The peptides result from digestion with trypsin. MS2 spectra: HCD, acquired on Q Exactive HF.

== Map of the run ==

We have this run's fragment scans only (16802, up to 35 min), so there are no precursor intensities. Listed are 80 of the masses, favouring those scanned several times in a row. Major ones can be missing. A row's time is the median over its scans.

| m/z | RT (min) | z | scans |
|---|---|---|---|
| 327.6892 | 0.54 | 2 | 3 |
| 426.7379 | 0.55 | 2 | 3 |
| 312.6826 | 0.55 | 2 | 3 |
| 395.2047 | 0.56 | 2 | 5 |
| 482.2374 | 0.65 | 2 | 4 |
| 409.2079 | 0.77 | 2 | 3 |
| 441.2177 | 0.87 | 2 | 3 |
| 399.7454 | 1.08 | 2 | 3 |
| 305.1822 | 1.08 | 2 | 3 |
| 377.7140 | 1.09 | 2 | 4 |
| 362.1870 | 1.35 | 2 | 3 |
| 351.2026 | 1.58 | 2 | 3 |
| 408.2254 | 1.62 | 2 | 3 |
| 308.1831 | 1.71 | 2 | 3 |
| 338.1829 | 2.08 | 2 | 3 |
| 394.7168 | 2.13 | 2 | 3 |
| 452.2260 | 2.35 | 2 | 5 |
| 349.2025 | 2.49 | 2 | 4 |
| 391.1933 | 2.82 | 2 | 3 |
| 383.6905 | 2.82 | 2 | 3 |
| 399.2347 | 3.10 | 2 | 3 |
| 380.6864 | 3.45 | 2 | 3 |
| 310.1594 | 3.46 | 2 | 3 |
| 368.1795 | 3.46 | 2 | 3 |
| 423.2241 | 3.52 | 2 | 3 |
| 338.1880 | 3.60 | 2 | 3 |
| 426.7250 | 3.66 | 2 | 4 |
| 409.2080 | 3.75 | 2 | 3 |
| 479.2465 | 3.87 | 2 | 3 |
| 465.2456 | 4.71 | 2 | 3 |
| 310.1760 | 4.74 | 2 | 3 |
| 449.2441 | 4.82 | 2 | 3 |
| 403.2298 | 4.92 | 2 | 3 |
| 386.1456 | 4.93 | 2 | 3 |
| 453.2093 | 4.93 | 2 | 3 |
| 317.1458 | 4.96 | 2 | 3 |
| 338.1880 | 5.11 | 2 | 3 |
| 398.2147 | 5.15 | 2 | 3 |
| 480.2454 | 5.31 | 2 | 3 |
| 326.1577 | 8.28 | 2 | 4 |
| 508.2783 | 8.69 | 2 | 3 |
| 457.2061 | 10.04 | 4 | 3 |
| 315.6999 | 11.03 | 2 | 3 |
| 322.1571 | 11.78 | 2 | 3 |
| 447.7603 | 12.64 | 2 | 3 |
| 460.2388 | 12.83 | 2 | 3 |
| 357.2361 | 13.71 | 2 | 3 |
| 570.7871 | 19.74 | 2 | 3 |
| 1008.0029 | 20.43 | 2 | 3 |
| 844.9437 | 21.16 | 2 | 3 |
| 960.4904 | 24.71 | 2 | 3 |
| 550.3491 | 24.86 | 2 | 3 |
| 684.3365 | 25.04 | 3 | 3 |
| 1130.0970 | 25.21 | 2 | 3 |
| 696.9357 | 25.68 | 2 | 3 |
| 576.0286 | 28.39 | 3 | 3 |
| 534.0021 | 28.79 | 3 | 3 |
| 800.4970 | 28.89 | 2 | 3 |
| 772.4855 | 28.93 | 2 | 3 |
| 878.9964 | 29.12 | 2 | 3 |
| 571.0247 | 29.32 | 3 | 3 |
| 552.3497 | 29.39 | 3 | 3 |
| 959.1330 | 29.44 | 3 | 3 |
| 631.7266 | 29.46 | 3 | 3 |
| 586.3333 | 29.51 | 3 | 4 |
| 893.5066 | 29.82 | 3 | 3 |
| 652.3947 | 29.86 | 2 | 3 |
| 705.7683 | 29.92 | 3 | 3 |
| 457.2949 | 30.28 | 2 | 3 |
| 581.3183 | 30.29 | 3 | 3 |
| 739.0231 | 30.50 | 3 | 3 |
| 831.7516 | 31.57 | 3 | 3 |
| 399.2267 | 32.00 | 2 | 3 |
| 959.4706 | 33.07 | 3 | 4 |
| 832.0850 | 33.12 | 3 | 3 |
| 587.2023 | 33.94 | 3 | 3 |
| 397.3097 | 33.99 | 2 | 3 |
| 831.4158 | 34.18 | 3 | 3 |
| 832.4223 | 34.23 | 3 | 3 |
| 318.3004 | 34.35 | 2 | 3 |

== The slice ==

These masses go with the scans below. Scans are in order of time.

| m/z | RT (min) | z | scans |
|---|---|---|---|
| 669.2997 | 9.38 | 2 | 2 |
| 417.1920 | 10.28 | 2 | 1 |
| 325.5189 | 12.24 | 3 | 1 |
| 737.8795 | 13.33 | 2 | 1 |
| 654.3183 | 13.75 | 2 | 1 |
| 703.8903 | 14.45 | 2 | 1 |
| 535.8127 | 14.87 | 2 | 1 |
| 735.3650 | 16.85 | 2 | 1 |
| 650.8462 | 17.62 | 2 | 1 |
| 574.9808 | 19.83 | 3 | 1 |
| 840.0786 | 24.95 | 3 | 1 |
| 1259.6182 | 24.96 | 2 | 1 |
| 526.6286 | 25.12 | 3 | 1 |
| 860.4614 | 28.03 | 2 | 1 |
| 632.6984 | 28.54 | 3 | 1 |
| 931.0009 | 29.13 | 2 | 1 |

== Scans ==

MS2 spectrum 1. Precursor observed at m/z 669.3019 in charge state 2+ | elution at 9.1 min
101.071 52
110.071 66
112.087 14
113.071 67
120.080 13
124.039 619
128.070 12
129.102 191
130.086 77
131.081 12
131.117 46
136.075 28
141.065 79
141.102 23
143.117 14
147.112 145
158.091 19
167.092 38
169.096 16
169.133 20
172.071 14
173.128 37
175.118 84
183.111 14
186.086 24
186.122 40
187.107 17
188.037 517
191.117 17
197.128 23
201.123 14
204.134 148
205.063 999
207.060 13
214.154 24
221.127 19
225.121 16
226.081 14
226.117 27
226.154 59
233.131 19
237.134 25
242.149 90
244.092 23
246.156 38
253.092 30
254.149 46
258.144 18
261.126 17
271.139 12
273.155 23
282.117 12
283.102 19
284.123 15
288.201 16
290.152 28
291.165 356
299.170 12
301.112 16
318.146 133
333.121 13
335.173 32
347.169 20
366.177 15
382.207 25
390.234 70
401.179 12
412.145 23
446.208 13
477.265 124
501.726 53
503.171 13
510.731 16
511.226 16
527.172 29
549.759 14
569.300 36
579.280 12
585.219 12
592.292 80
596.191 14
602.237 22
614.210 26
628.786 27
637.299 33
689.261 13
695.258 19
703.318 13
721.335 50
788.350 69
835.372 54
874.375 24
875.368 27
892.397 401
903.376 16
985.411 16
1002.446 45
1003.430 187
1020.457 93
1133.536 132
Peaks accounted for:
* 101.071 = imm(Q)
* 129.102 = y1-H2O
* 130.086 = y1-NH3
* 141.065 = b2-CH4SO
* 147.112 = y1
* 158.091 = int(QG-CO)
* 172.071 = int(GN)
* 186.086 = int(QG)
* 186.122 = y2-H2O
* 187.107 = y2-NH3
* 204.134 = y2
* 205.063 = b2
* 214.154 = int(IQ-CO)
* 226.081 = int(NE-H2O)
* 233.131 = int(M[Oxidation]I-CO)
* 242.149 = int(IQ)
* 244.092 = int(NE)
* 254.149 = b3-CH4SO
* 261.126 = int(M[Oxidation]I)
* 273.155 = y3-H2O
* 283.102 = int(GNE-H2O)
* 290.152 = a3
* 291.165 = y3
* 299.170 = int(IQG)
* 301.112 = int(GNE)
* 318.146 = b3
* 382.207 = b4-CH4SO
* 390.234 = y4
* 446.208 = b4
* 477.265 = y5
* 501.726 = y10-H2O^2+
* 510.731 = y10^2+
* 592.292 = y6
* 637.299 = p-CH4SO^2+
* 703.318 = y7-H2O
* 721.335 = y7
* 835.372 = y8
* 875.368 = y9-NH3
* 892.397 = y9
* 1002.446 = y10-H2O
* 1003.430 = y10-NH3
* 1020.457 = y10
* 1133.536 = y11
Peptide call: GM[Oxidation]IQGNEDSVSGK
How sure: high

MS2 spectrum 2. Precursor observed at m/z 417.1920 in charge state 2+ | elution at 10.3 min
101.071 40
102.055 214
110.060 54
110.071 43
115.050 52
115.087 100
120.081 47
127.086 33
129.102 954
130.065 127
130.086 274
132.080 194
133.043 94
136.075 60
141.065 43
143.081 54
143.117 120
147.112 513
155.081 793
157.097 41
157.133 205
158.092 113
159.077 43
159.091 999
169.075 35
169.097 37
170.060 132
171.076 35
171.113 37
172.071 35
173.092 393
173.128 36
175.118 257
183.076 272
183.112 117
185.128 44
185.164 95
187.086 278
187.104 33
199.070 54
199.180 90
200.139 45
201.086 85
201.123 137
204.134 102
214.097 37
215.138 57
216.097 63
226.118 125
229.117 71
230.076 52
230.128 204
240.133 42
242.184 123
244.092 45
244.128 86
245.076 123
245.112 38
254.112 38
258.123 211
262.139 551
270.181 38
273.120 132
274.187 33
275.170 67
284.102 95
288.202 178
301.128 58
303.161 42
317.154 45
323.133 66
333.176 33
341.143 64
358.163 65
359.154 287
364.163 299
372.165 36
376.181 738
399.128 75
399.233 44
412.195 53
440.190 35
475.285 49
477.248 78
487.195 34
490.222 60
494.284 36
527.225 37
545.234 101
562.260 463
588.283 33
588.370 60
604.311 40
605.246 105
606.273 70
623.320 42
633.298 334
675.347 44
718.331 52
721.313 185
Peaks accounted for:
* 102.055 = a1
* 115.087 = int(AA-CO)
* 129.102 = y1-H2O
* 130.086 = y1-NH3
* 143.081 = int(AA)
* 147.112 = y1
* 159.091 = imm(W)
* 173.092 = a2
* 183.076 = b2-H2O
* 201.086 = b2
* 230.076 = int(ND)
* 230.128 = int(AW-CO)
* 244.128 = a3
* 245.112 = y2-NH3
* 254.112 = b3-H2O
* 258.123 = int(AW)
* 262.139 = y2
* 273.120 = y4-NH3^2+
* 301.128 = int(WN)
* 317.154 = y5^2+
* 359.154 = y3-NH3
* 372.165 = int(AWN)
* 376.181 = y3
* 440.190 = b4-H2O
* 487.195 = int(AWND)
* 545.234 = y4-NH3
* 562.260 = y4
* 633.298 = y5
Peptide call: EAAWNDK
How sure: high

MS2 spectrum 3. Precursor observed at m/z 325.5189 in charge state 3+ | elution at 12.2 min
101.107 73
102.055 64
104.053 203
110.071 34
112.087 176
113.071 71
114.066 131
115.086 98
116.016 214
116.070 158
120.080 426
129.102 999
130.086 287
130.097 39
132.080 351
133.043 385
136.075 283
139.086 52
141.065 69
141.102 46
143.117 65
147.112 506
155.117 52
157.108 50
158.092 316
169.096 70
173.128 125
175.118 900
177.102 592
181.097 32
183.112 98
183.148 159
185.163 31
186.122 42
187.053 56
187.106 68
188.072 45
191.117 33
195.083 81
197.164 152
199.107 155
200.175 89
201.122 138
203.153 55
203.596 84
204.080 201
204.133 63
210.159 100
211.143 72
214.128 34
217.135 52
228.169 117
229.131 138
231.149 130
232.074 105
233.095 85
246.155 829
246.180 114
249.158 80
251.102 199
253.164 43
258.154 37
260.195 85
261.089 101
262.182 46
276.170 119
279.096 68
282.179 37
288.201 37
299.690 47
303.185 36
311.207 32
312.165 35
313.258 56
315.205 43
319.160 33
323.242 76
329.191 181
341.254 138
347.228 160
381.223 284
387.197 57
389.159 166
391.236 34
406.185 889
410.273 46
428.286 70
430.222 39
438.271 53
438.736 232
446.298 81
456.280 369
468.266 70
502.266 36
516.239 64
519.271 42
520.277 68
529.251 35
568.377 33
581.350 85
Peaks accounted for:
* 101.107 = a1
* 112.087 = imm(R-NH3)
* 133.043 = imm(C(cam))
* 157.108 = y1-H2O
* 158.092 = y1-NH3
* 175.118 = y1
* 195.083 = y3-NH3^2+
* 200.175 = a2
* 203.596 = y3^2+
* 210.159 = b2-H2O
* 211.143 = b2-NH3
* 228.169 = b2
* 229.131 = y2-NH3
* 246.155 = y2
* 313.258 = a3
* 323.242 = b3-H2O
* 341.254 = b3
* 389.159 = y3-NH3
* 406.185 = y3
* 428.286 = a4
* 438.271 = b4-H2O
* 456.280 = b4
* 519.271 = y4
Peptide call: KVLDIC[Carbamidomethyl]AR
How sure: high

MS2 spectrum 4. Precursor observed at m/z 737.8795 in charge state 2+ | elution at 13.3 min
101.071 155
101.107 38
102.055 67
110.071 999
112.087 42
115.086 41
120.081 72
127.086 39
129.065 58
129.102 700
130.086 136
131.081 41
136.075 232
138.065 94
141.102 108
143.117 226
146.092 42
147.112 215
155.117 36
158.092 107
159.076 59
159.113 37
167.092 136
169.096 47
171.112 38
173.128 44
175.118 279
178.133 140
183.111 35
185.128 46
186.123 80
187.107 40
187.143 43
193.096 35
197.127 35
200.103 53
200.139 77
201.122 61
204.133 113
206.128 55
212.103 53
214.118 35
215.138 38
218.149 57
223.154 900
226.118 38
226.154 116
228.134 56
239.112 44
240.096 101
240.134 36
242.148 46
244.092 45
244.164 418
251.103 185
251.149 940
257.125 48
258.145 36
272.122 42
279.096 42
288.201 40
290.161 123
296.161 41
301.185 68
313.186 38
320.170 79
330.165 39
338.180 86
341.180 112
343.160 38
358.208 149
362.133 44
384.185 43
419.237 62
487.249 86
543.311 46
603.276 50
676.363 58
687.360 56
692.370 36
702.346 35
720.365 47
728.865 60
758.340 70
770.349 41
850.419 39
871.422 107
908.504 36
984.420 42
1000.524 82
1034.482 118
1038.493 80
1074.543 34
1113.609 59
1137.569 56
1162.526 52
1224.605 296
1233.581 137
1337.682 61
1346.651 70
Peaks accounted for:
* 101.107 = imm(K)
* 102.055 = imm(E)
* 110.071 = imm(H)
* 129.102 = y1-H2O
* 130.086 = y1-NH3
* 136.075 = imm(Y)
* 147.112 = y1
* 159.113 = int(SV-CO)
* 169.096 = int(SV-H2O)
* 173.128 = int(LS-CO)
* 183.111 = int(LS-H2O)
* 187.107 = int(SV)
* 201.122 = int(LS)
* 212.103 = int(NP)
* 223.154 = a2
* 226.154 = y2-H2O
* 244.092 = int(EN)
* 244.164 = y2
* 251.149 = b2
* 320.170 = b3-H2O
* 330.165 = int(TVE)
* 338.180 = b3
* 341.180 = y3-NH3
* 343.160 = int(VEN)
* 358.208 = y3
* 419.237 = b4-H2O
* 487.249 = y4
* 687.360 = y6
* 728.865 = p-H2O^2+
* 850.419 = y7
* 871.422 = b8-H2O
* 1038.493 = y9
* 1137.569 = y10
* 1224.605 = y11
* 1337.682 = y12
Peptide call: HLSVSTYTVENPK
How sure: high

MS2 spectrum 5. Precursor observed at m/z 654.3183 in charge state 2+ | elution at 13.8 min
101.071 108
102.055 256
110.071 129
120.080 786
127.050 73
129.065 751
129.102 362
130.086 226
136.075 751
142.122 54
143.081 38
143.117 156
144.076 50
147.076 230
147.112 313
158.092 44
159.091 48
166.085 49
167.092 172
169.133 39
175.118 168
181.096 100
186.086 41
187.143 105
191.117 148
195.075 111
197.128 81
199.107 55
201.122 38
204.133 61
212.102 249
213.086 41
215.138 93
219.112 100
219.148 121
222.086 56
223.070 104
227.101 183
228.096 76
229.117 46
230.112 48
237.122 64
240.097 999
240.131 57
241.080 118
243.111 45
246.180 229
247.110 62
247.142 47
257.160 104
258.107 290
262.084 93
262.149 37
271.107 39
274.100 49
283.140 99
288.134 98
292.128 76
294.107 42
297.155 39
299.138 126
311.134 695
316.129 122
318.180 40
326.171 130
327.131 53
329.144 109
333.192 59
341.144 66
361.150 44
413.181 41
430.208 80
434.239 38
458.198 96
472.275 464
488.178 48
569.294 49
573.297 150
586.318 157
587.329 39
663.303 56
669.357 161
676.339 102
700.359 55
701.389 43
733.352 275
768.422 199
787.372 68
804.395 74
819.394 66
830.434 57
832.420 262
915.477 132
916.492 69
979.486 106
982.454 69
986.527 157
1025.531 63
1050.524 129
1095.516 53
Peaks accounted for:
* 101.071 = imm(Q)
* 102.055 = a1
* 120.080 = imm(F)
* 129.102 = y1-H2O
* 130.086 = y1-NH3
* 147.112 = y1
* 230.112 = a2
* 240.097 = b2-H2O
* 241.080 = b2-NH3
* 246.180 = y2
* 258.107 = b2
* 311.134 = b3-H2O
* 318.180 = int(AFV)
* 326.171 = int(PEV)
* 329.144 = b3
* 341.144 = int(NPE)
* 361.150 = int(VM[Oxidation]N)
* 458.198 = b4-H2O
* 472.275 = y4
* 488.178 = int(M[Oxidation]NPE)
* 569.294 = y5-NH3
* 586.318 = y5
* 669.357 = y6-CH4SO
* 733.352 = y6
* 768.422 = y7-CH4SO
* 832.420 = y7
* 979.486 = y8
* 986.527 = y9-CH4SO
* 1050.524 = y9
Peptide call: EQAFVM[Oxidation]NPEVK
How sure: high

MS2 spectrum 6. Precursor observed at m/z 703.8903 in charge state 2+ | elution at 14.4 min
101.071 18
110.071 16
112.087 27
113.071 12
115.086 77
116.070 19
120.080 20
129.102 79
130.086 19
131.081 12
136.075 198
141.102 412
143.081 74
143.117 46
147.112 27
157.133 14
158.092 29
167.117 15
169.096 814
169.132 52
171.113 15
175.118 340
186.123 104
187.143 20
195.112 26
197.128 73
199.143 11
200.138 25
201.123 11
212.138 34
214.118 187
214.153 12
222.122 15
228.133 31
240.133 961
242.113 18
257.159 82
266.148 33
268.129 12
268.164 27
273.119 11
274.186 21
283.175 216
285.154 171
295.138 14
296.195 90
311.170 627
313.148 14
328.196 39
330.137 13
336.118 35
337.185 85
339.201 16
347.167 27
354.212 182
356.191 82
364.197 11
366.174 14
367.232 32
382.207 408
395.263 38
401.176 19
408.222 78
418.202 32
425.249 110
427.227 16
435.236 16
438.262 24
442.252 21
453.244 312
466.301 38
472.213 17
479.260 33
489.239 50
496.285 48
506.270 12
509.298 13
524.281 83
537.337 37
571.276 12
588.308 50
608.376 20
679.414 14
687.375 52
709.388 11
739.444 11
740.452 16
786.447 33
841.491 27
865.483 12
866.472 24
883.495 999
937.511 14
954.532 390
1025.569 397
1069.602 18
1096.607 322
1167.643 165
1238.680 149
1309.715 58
Peaks accounted for:
* 112.087 = imm(R-NH3)
* 115.086 = int(AA-CO)
* 141.102 = a2
* 143.081 = int(AA)
* 143.117 = int(VA-CO)
* 158.092 = y1-NH3
* 169.096 = b2
* 169.132 = int(PV-CO)
* 171.113 = int(VA)
* 175.118 = y1
* 197.128 = int(PV)
* 199.143 = int(VV)
* 212.138 = a3
* 214.118 = int(AAA)
* 222.122 = b3-H2O
* 240.133 = b3
* 268.164 = int(APV)
* 273.119 = y2-NH3
* 283.175 = a4
* 285.154 = int(AAAA)
* 296.195 = int(PVV)
* 311.170 = b4
* 330.137 = y3-NH3
* 339.201 = int(AAPV)
* 347.167 = y3
* 354.212 = a5
* 364.197 = b5-H2O
* 367.232 = int(APVV)
* 382.207 = b5
* 395.263 = int(PVVV)
* 401.176 = y4-NH3
* 418.202 = y4
* 425.249 = a6
* 435.236 = b6-H2O
* 442.252 = y9^2+
* 453.244 = b6
* 466.301 = int(PVVVA)
* 472.213 = y5-NH3
* 489.239 = y5
* 496.285 = a7
* 506.270 = b7-H2O
* 524.281 = b7
* 537.337 = int(PVVVAA)
* 571.276 = y6-NH3
* 588.308 = y6
* 687.375 = y7
* 786.447 = y8
* 865.483 = y9-H2O
* 866.472 = y9-NH3
* 883.495 = y9
* 937.511 = y10-NH3
* 954.532 = y10
* 1025.569 = y11
* 1096.607 = y12
* 1167.643 = y13
* 1238.680 = y14
* 1309.715 = y15
Peptide call: PAAAAAAPVVVAAGDR
How sure: high

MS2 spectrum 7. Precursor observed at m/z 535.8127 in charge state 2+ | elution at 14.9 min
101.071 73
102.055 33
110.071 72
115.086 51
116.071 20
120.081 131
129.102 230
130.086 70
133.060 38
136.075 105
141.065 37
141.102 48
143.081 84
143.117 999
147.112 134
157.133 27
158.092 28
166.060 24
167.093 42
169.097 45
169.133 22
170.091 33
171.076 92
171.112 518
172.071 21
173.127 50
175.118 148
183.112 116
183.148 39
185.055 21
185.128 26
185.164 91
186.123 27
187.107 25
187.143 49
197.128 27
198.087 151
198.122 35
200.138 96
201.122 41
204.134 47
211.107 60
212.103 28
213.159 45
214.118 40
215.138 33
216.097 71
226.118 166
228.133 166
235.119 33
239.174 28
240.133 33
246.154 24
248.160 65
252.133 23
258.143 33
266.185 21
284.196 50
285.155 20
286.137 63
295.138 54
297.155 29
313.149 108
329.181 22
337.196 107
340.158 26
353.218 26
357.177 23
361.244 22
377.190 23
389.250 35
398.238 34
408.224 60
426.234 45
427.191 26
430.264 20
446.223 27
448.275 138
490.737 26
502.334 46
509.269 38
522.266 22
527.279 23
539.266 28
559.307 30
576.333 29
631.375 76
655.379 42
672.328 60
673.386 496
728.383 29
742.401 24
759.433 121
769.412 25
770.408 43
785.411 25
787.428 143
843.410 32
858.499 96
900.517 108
Peaks accounted for:
* 101.071 = imm(Q)
* 129.102 = y1-H2O
* 130.086 = y1-NH3
* 143.117 = a2
* 147.112 = y1
* 171.112 = b2
* 173.127 = int(SL-CO)
* 183.112 = int(SL-H2O)
* 185.164 = int(VL-CO)
* 187.143 = int(LT-CO)
* 197.128 = int(LT-H2O)
* 198.087 = int(QS-H2O)
* 198.122 = int(PQ-CO)
* 200.138 = int(LN-CO)
* 201.122 = int(SL)
* 212.103 = int(NP)
* 213.159 = int(VL)
* 215.138 = int(LT)
* 216.097 = int(QS)
* 226.118 = int(PQ)
* 228.133 = int(LN)
* 248.160 = y2
* 266.185 = b3-H2O
* 284.196 = b3
* 295.138 = int(PQS-H2O)
* 313.149 = int(PQS)
* 329.181 = int(QSL)
* 337.196 = y6^2+
* 340.158 = int(NPQ)
* 361.244 = y3
* 398.238 = b4
* 426.234 = int(PQSL)
* 427.191 = int(NPQS)
* 430.264 = y4-H2O
* 448.275 = y4
* 527.279 = int(PQSLT)
* 559.307 = y5-NH3
* 576.333 = y5
* 655.379 = y6-H2O
* 673.386 = y6
* 769.412 = y7-H2O
* 770.408 = y7-NH3
* 787.428 = y7
* 900.517 = y8
Peptide call: AVLNPQSLTK
How sure: high

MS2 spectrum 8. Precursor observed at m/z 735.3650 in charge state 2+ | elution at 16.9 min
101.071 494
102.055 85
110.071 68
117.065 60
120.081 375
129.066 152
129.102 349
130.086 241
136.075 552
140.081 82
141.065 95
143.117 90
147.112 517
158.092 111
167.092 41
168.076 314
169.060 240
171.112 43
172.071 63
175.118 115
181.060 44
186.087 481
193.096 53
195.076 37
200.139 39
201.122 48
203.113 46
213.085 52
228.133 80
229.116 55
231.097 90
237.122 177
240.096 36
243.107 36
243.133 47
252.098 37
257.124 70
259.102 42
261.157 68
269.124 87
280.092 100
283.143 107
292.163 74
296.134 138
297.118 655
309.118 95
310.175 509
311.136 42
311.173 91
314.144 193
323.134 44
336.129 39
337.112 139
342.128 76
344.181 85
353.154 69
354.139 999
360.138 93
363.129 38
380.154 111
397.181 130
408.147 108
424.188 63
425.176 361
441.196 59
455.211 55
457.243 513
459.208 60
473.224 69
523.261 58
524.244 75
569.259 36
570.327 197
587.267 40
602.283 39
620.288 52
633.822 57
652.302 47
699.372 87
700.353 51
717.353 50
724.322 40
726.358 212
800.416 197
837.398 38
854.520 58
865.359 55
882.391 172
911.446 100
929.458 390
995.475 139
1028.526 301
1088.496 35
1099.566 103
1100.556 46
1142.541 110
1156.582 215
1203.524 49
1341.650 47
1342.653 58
Peaks accounted for:
* 101.071 = a1
* 102.055 = imm(E)
* 120.081 = imm(F)
* 129.066 = int(GA)
* 129.102 = y1-H2O
* 130.086 = y1-NH3
* 136.075 = imm(Y)
* 143.117 = int(AV-CO)
* 147.112 = y1
* 158.092 = a2
* 168.076 = b2-H2O
* 169.060 = b2-NH3
* 171.112 = int(AV)
* 186.087 = b2
* 201.122 = int(VE-CO)
* 213.085 = int(ET-H2O)
* 228.133 = int(GAV)
* 229.116 = int(VE)
* 231.097 = int(ET)
* 243.107 = int(GQG)
* 243.133 = int(EI)
* 257.124 = int(QGA)
* 261.157 = int(IF)
* 283.143 = int(FY-CO)
* 292.163 = y2-H2O
* 296.134 = b3-H2O
* 297.118 = b3-NH3
* 310.175 = y2
* 311.136 = int(FY)
* 314.144 = b3
* 342.128 = int(ETE-H2O)
* 344.181 = int(TEI)
* 353.154 = b4-H2O
* 354.139 = b4-NH3
* 360.138 = int(ETE)
* 424.188 = b5-H2O
* 425.176 = b5-NH3
* 457.243 = y3
* 459.208 = int(VETE)
* 473.224 = int(ETEI)
* 523.261 = b6-H2O
* 524.244 = b6-NH3
* 570.327 = y4
* 633.822 = y11-H2O^2+
* 652.302 = b7-H2O
* 699.372 = y5
* 726.358 = p-H2O^2+
* 800.416 = y6
* 882.391 = b9-H2O
* 911.446 = y7-H2O
* 929.458 = y7
* 995.475 = b10-H2O
* 1028.526 = y8
* 1099.566 = y9
* 1142.541 = b11-H2O
* 1156.582 = y10
Peptide call: QGQGAVETEIFYK
How sure: high

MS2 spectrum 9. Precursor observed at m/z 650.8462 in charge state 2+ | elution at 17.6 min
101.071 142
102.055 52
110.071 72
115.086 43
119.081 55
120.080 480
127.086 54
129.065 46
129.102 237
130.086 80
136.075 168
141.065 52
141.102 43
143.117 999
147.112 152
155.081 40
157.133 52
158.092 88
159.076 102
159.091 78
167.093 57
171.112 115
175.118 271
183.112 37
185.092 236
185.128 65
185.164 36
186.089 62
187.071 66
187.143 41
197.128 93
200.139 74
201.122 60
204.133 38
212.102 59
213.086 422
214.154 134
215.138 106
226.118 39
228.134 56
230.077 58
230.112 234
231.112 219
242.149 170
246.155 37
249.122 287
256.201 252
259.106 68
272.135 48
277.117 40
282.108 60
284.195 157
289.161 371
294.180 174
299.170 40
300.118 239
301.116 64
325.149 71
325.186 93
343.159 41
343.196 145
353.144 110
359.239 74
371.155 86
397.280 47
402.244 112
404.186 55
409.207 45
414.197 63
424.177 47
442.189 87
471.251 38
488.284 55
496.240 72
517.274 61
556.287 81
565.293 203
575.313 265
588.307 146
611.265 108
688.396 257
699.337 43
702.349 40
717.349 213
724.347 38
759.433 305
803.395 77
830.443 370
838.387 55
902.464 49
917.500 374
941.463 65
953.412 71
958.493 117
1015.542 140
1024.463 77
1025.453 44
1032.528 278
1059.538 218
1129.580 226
Peaks accounted for:
* 101.071 = a2
* 102.055 = imm(E)
* 129.065 = b2
* 158.092 = y1-NH3
* 175.118 = y1
* 214.154 = a3
* 242.149 = b3
* 272.135 = y2-NH3
* 289.161 = y2
* 325.186 = b4-H2O
* 343.159 = int(LDN)
* 343.196 = b4
* 404.186 = y3
* 414.197 = int(ALDN)
* 471.251 = b5
* 517.274 = y4
* 588.307 = y5
* 699.337 = y6-H2O
* 717.349 = y6
* 941.463 = y8-NH3
* 958.493 = y8
* 1059.538 = y9
Peptide call: GAITQLEALDNR
How sure: high
Probable second peptide in the scan: EFADNLDSDFK (2+), giving y1 147.112, b2 277.117, y2 294.180, y3 409.207, y4 496.240, y5 611.265, y6 724.347, y7 838.387, y8 953.412

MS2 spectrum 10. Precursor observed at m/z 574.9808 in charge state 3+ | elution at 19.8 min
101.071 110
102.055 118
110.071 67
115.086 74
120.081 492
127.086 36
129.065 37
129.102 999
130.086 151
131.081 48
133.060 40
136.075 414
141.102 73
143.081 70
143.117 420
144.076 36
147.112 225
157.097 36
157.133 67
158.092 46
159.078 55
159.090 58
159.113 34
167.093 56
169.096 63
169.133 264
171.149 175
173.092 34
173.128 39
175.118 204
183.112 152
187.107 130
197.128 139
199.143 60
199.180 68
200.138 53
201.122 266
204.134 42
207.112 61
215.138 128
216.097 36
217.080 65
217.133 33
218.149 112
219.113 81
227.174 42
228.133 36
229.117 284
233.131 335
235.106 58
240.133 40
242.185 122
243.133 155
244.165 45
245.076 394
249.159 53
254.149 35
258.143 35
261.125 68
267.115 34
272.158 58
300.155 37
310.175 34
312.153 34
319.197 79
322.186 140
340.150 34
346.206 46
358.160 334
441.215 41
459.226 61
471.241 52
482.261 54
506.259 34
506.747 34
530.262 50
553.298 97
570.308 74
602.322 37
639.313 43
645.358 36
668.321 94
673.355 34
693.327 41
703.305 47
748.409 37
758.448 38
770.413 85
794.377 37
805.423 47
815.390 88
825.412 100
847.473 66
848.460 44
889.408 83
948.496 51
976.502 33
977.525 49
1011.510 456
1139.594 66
Peaks accounted for:
* 102.055 = imm(E)
* 120.081 = imm(F)
* 129.102 = y1-H2O
* 130.086 = y1-NH3
* 136.075 = imm(Y)
* 147.112 = y1
* 200.138 = y2-H2O
* 201.122 = a2
* 218.149 = y2
* 229.117 = b2
* 319.197 = y3
* 340.150 = b3-H2O
* 358.160 = b3
* 471.241 = b4
* 482.261 = y4
* 506.259 = y9^2+
* 530.262 = int(PVFDA)
* 553.298 = y5
* 570.308 = y10^2+
* 668.321 = y6
* 805.423 = y14^2+
* 815.390 = y7
* 1011.510 = y9
Peptide call: IDELIKPVFDAYTAK
How sure: high

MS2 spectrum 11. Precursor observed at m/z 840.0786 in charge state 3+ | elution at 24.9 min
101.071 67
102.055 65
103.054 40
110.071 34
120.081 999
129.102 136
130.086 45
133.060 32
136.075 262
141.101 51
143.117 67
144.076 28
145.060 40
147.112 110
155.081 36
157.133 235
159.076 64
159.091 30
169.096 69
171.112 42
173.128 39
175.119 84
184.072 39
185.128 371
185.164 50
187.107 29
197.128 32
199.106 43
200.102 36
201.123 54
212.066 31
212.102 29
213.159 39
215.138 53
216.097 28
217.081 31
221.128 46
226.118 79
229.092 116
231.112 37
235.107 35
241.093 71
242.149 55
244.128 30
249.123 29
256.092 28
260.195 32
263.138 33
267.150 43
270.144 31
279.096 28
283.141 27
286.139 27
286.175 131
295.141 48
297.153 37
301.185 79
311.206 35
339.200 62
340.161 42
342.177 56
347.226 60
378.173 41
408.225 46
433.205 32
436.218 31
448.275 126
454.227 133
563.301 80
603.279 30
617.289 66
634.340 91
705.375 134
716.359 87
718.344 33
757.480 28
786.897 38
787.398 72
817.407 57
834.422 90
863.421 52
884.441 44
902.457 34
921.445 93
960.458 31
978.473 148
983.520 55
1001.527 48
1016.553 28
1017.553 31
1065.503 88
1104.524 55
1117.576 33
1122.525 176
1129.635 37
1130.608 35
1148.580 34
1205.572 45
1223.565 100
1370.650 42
Peaks accounted for:
* 102.055 = imm(E)
* 120.081 = imm(F)
* 129.102 = y1-H2O
* 130.086 = y1-NH3
* 136.075 = imm(Y)
* 141.101 = int(PA-CO)
* 143.117 = int(GL-CO)
* 145.060 = int(GS)
* 147.112 = y1
* 157.133 = a2
* 159.076 = int(TG)
* 169.096 = int(PA)
* 171.112 = int(GL)
* 173.128 = int(SL-CO)
* 185.128 = b2
* 197.128 = int(LT-H2O)
* 199.106 = int(TP)
* 201.123 = int(SL)
* 215.138 = int(LT)
* 217.081 = int(SE)
* 221.128 = int(FT-CO)
* 226.118 = int(PAG)
* 231.112 = int(FT-H2O)
* 242.149 = int(AGL)
* 249.123 = int(FT)
* 260.195 = y2
* 263.138 = int(YV)
* 267.150 = int(FF-CO)
* 270.144 = int(TPA)
* 279.096 = int(DY)
* 286.139 = int(GLD)
* 286.175 = b3
* 295.141 = int(FF)
* 339.200 = int(PAGL)
* 347.226 = y3
* 448.275 = y4
* 454.227 = int(PAGLD)
* 563.301 = y5
* 603.279 = y13-H2O^2+
* 617.289 = int(PAGLDY)
* 634.340 = y6
* 705.375 = y7
* 834.422 = y8
* 884.441 = b9-H2O
* 902.457 = b9
* 921.445 = y9
* 960.458 = y10-H2O
* 978.473 = y10
* 983.520 = b10-H2O
* 1001.527 = b10
* 1065.503 = y11
* 1104.524 = y12-H2O
* 1122.525 = y12
* 1148.580 = b11
* 1205.572 = y13-H2O
* 1223.565 = y13
* 1370.650 = y14
Peptide call: ALTPAGLDYVFFTGSGSEAADTSLK
How sure: high

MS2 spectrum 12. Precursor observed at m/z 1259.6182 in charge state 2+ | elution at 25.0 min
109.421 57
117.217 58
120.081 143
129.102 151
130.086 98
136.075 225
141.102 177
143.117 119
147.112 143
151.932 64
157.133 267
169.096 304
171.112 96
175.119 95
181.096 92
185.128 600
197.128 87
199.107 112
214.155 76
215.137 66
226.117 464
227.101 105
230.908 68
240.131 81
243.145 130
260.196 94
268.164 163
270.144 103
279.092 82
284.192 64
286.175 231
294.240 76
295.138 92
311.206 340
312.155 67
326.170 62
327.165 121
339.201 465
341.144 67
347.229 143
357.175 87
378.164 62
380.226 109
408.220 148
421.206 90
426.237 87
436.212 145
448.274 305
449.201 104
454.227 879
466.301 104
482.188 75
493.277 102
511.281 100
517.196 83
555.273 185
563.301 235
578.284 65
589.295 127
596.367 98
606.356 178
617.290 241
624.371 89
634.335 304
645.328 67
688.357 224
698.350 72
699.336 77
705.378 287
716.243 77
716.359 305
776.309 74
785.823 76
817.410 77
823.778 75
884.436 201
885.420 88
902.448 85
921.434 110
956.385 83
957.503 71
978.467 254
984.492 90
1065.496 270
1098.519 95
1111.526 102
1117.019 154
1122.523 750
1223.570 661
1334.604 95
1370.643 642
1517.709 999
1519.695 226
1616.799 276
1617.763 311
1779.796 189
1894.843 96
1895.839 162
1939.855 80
Same neutral mass as scan 11, in a different charge state and at about the same time. Shared peaks include that scan's y6, y7, y9, y10, y11, y12, y13 and y14.
Peaks accounted for:
* 120.081 = imm(F)
* 129.102 = y1-H2O
* 130.086 = y1-NH3
* 136.075 = imm(Y)
* 141.102 = int(PA-CO)
* 143.117 = int(GL-CO)
* 147.112 = y1
* 157.133 = a2
* 169.096 = int(PA)
* 171.112 = int(GL)
* 181.096 = int(TP-H2O)
* 185.128 = b2
* 197.128 = int(LT-H2O)
* 199.107 = int(TP)
* 215.137 = int(LT)
* 226.117 = int(PAG)
* 260.196 = y2
* 268.164 = b3-H2O
* 270.144 = int(TPA)
* 286.175 = b3
* 327.165 = int(TPAG)
* 339.201 = int(PAGL)
* 347.229 = y3
* 357.175 = int(AGLD)
* 378.164 = int(DYV)
* 448.274 = y4
* 449.201 = int(GLDY)
* 454.227 = int(PAGLD)
* 493.277 = b6-H2O
* 511.281 = b6
* 563.301 = y5
* 606.356 = b7-H2O
* 617.290 = int(PAGLDY)
* 624.371 = b7
* 634.335 = y6
* 688.357 = y7-NH3
* 705.378 = y7
* 817.410 = y8-NH3
* 884.436 = b9-H2O
* 902.448 = b9
* 921.434 = y9
* 978.467 = y10
* 1065.496 = y11
* 1117.019 = y22^2+
* 1122.523 = y12
* 1223.570 = y13
* 1370.643 = y14
* 1517.709 = y15
* 1616.799 = y16
* 1894.843 = y18
* 1895.839 = y18 isotope
Peptide call: ALTPAGLDYVFFTGSGSEAADTSLK
How sure: high

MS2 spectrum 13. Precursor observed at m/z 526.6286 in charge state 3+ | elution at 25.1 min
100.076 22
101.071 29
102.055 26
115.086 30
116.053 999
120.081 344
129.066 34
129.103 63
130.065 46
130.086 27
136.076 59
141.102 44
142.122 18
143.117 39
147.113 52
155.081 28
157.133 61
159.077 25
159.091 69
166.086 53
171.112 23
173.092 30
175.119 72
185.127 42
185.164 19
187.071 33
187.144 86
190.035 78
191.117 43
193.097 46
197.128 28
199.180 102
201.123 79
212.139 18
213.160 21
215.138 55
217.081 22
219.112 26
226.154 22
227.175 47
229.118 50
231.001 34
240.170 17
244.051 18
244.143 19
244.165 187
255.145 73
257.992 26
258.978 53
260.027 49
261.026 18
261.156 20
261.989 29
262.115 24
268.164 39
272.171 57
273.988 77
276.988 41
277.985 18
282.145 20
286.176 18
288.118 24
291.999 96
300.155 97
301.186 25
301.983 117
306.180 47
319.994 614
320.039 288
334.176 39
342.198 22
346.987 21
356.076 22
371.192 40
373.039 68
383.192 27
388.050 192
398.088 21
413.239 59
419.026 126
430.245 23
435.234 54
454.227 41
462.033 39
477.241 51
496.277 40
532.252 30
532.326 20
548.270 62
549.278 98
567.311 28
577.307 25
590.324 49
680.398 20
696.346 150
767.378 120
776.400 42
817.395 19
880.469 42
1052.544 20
Peaks accounted for:
* 120.081 = imm(F)
* 136.076 = imm(Y)
* 175.119 = y1
* 199.180 = a2
* 227.175 = b2
* 255.145 = y2-NH3
* 268.164 = int(LAT-H2O)
* 272.171 = y2
* 286.176 = int(LAT)
* 300.155 = int(IDA)
* 342.198 = b3
* 371.192 = int(DALA)
* 413.239 = b4
* 435.234 = y3
* 532.252 = y4-NH3
* 549.278 = y4
* 680.398 = b7-H2O
* 696.346 = y5
* 767.378 = y6
* 880.469 = y7
* 1052.544 = y9
Peptide call: IIDALATLAFNYPR
How sure: high

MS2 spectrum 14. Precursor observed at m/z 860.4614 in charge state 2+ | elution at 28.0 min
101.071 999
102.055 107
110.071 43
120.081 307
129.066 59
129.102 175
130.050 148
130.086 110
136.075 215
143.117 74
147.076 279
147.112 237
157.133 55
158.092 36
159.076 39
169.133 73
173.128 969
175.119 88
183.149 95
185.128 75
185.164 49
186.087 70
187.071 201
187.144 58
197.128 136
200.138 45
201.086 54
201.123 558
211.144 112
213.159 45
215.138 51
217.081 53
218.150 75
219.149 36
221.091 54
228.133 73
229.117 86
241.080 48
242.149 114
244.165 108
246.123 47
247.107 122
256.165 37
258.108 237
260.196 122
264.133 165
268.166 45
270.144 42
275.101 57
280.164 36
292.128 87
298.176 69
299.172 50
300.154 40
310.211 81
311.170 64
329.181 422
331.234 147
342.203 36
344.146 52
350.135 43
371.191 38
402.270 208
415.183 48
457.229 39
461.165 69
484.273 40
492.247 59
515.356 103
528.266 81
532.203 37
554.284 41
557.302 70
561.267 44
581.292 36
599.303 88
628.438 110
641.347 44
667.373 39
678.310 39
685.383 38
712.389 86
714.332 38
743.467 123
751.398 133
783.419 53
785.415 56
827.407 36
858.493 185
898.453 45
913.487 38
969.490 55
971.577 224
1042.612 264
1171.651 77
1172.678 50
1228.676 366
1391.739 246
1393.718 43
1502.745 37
Peaks accounted for:
* 101.071 = imm(Q)
* 102.055 = imm(E)
* 129.102 = y1-H2O
* 130.086 = y1-NH3
* 136.075 = imm(Y)
* 147.112 = y1
* 157.133 = int(AL-CO)
* 159.076 = int(GE-CO)
* 173.128 = a2
* 185.128 = int(AL)
* 187.071 = int(GE)
* 201.086 = int(EA)
* 201.123 = b2
* 221.091 = int(YG)
* 229.117 = int(LD)
* 242.149 = int(LQ)
* 256.165 = int(LAA)
* 258.108 = int(GEA)
* 260.196 = y2
* 264.133 = int(QY-CO)
* 292.128 = int(QY)
* 300.154 = int(ALD)
* 311.170 = b3-H2O
* 329.181 = b3
* 331.234 = y3
* 342.203 = int(DLL)
* 344.146 = int(LDD)
* 350.135 = int(YGE)
* 371.191 = int(GEAL)
* 402.270 = y4
* 415.183 = int(ALDD)
* 457.229 = int(LDDL)
* 492.247 = b4
* 515.356 = y5
* 628.438 = y6
* 678.310 = b6
* 743.467 = y7
* 751.398 = y14-H2O^2+
* 858.493 = y8
* 971.577 = y9
* 1042.612 = y10
* 1171.651 = y11
* 1228.676 = y12
* 1391.739 = y13
Peptide call: SLQYGEALDDLLAAIK
How sure: high

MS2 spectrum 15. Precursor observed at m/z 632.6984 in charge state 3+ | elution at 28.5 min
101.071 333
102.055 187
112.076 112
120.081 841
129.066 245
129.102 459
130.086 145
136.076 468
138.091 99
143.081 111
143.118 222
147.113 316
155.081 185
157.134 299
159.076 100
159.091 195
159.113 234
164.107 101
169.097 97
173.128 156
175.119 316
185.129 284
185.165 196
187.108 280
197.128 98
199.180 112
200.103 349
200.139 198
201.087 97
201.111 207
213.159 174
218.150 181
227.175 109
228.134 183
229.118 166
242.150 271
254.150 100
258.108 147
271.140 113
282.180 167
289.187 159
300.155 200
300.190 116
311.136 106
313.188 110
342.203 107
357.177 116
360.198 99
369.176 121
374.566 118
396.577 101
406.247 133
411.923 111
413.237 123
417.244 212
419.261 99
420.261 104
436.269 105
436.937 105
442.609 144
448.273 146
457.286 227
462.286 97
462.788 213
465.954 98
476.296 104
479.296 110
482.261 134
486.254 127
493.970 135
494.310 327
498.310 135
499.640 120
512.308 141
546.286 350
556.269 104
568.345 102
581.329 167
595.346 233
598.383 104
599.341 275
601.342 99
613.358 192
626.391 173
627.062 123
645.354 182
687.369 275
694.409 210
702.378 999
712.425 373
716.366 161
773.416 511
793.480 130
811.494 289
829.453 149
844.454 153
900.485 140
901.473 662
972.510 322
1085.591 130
Peaks accounted for:
* 101.071 = imm(Q)
* 102.055 = imm(E)
* 129.102 = y1-H2O
* 130.086 = y1-NH3
* 147.113 = y1
* 159.113 = a2
* 169.097 = b2-H2O
* 187.108 = b2
* 200.103 = int(AGA)
* 200.139 = y2-H2O
* 218.150 = y2
* 228.134 = int(AGV)
* 242.150 = int(LAG)
* 271.140 = int(QAA)
* 282.180 = b3-H2O
* 289.187 = y3
* 300.155 = int(LAD)
* 300.190 = b3
* 313.188 = int(LAGA)
* 342.203 = int(DLI)
* 357.177 = int(VEQ)
* 413.237 = int(LADL)
* 417.244 = y4
* 486.254 = b5
* 546.286 = y5
* 581.329 = b6-H2O
* 599.341 = b6
* 645.354 = y6
* 694.409 = b7-H2O
* 702.378 = y7
* 712.425 = b7
* 773.416 = y8
* 793.480 = b8-H2O
* 811.494 = b8
* 844.454 = y9
* 901.473 = y10
* 972.510 = y11
* 1085.591 = y12
Peptide call: VSLADLIVLAGAAGVEQAAK
How sure: high

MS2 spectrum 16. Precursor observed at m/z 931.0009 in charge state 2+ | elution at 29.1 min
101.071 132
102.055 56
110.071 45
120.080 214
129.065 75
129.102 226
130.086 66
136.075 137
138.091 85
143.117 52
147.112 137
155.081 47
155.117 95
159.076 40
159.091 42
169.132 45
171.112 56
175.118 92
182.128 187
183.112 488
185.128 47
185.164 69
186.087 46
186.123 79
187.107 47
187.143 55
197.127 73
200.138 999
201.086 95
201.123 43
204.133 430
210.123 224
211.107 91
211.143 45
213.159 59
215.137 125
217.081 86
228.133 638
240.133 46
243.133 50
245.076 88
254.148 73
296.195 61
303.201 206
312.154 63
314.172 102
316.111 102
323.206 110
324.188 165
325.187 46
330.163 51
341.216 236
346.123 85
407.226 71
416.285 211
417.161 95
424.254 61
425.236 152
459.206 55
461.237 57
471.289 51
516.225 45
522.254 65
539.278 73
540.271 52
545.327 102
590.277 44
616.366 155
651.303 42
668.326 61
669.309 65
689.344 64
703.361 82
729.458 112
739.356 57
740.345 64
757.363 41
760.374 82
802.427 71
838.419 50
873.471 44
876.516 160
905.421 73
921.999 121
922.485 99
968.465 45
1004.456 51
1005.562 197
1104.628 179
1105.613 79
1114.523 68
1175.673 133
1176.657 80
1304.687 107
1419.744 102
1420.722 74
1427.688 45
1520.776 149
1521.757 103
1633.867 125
Peaks accounted for:
* 101.071 = a1
* 102.055 = imm(E)
* 120.080 = imm(F)
* 129.102 = y1-H2O
* 130.086 = y1-NH3
* 143.117 = int(AV-CO)
* 147.112 = y1
* 171.112 = int(AV)
* 185.128 = int(LA)
* 185.164 = int(VL-CO)
* 186.123 = y2-H2O
* 187.107 = y2-NH3
* 187.143 = int(LT-CO)
* 197.127 = int(LT-H2O)
* 200.138 = a2
* 201.086 = int(EA)
* 204.133 = y2
* 210.123 = b2-H2O
* 211.107 = b2-NH3
* 213.159 = int(VL)
* 215.137 = int(LT)
* 217.081 = int(TD)
* 228.133 = b2
* 243.133 = int(EL)
* 245.076 = int(DE)
* 303.201 = y3
* 312.154 = int(LTD-H2O)
* 314.172 = int(LAE)
* 316.111 = int(DEA)
* 323.206 = b3-H2O
* 324.188 = b3-NH3
* 330.163 = int(LTD)
* 341.216 = b3
* 346.123 = int(TDE)
* 416.285 = y4
* 417.161 = int(TDEA)
* 424.254 = b4-H2O
* 425.236 = b4-NH3
* 459.206 = int(LTDE)
* 461.237 = int(EFLA)
* 539.278 = b5-H2O
* 540.271 = b5-NH3
* 545.327 = y5
* 616.366 = y6
* 668.326 = b6-H2O
* 669.309 = b6-NH3
* 729.458 = y7
* 739.356 = b7-H2O
* 740.345 = b7-NH3
* 757.363 = b7
* 838.419 = b8-H2O
* 876.516 = y8
* 921.999 = p-H2O^2+
* 922.485 = p-NH3^2+
* 968.465 = b9-NH3
* 1005.562 = y9
* 1104.628 = y10
* 1114.523 = b10-H2O
* 1175.673 = y11
* 1304.687 = y12
* 1419.744 = y13
* 1427.688 = b13-H2O
* 1520.776 = y14
* 1633.867 = y15
Peptide call: QVLTDEAVEFLAELVGK
How sure: high

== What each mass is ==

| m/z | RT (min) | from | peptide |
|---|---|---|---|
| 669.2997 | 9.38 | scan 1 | GM[Oxidation]IQGNEDSVSGK |
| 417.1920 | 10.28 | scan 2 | EAAWNDK |
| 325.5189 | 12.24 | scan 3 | KVLDIC[Carbamidomethyl]AR |
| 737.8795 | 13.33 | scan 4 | HLSVSTYTVENPK |
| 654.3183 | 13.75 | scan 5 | EQAFVM[Oxidation]NPEVK |
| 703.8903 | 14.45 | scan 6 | PAAAAAAPVVVAAGDR |
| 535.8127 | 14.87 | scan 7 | AVLNPQSLTK |
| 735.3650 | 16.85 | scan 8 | QGQGAVETEIFYK |
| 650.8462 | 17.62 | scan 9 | GAITQLEALDNR |
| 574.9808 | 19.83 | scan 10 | IDELIKPVFDAYTAK |
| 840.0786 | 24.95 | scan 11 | ALTPAGLDYVFFTGSGSEAADTSLK |
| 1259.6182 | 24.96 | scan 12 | ALTPAGLDYVFFTGSGSEAADTSLK |
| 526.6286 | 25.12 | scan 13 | IIDALATLAFNYPR |
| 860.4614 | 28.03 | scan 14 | SLQYGEALDDLLAAIK |
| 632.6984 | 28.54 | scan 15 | VSLADLIVLAGAAGVEQAAK |
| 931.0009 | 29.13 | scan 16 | QVLTDEAVEFLAELVGK |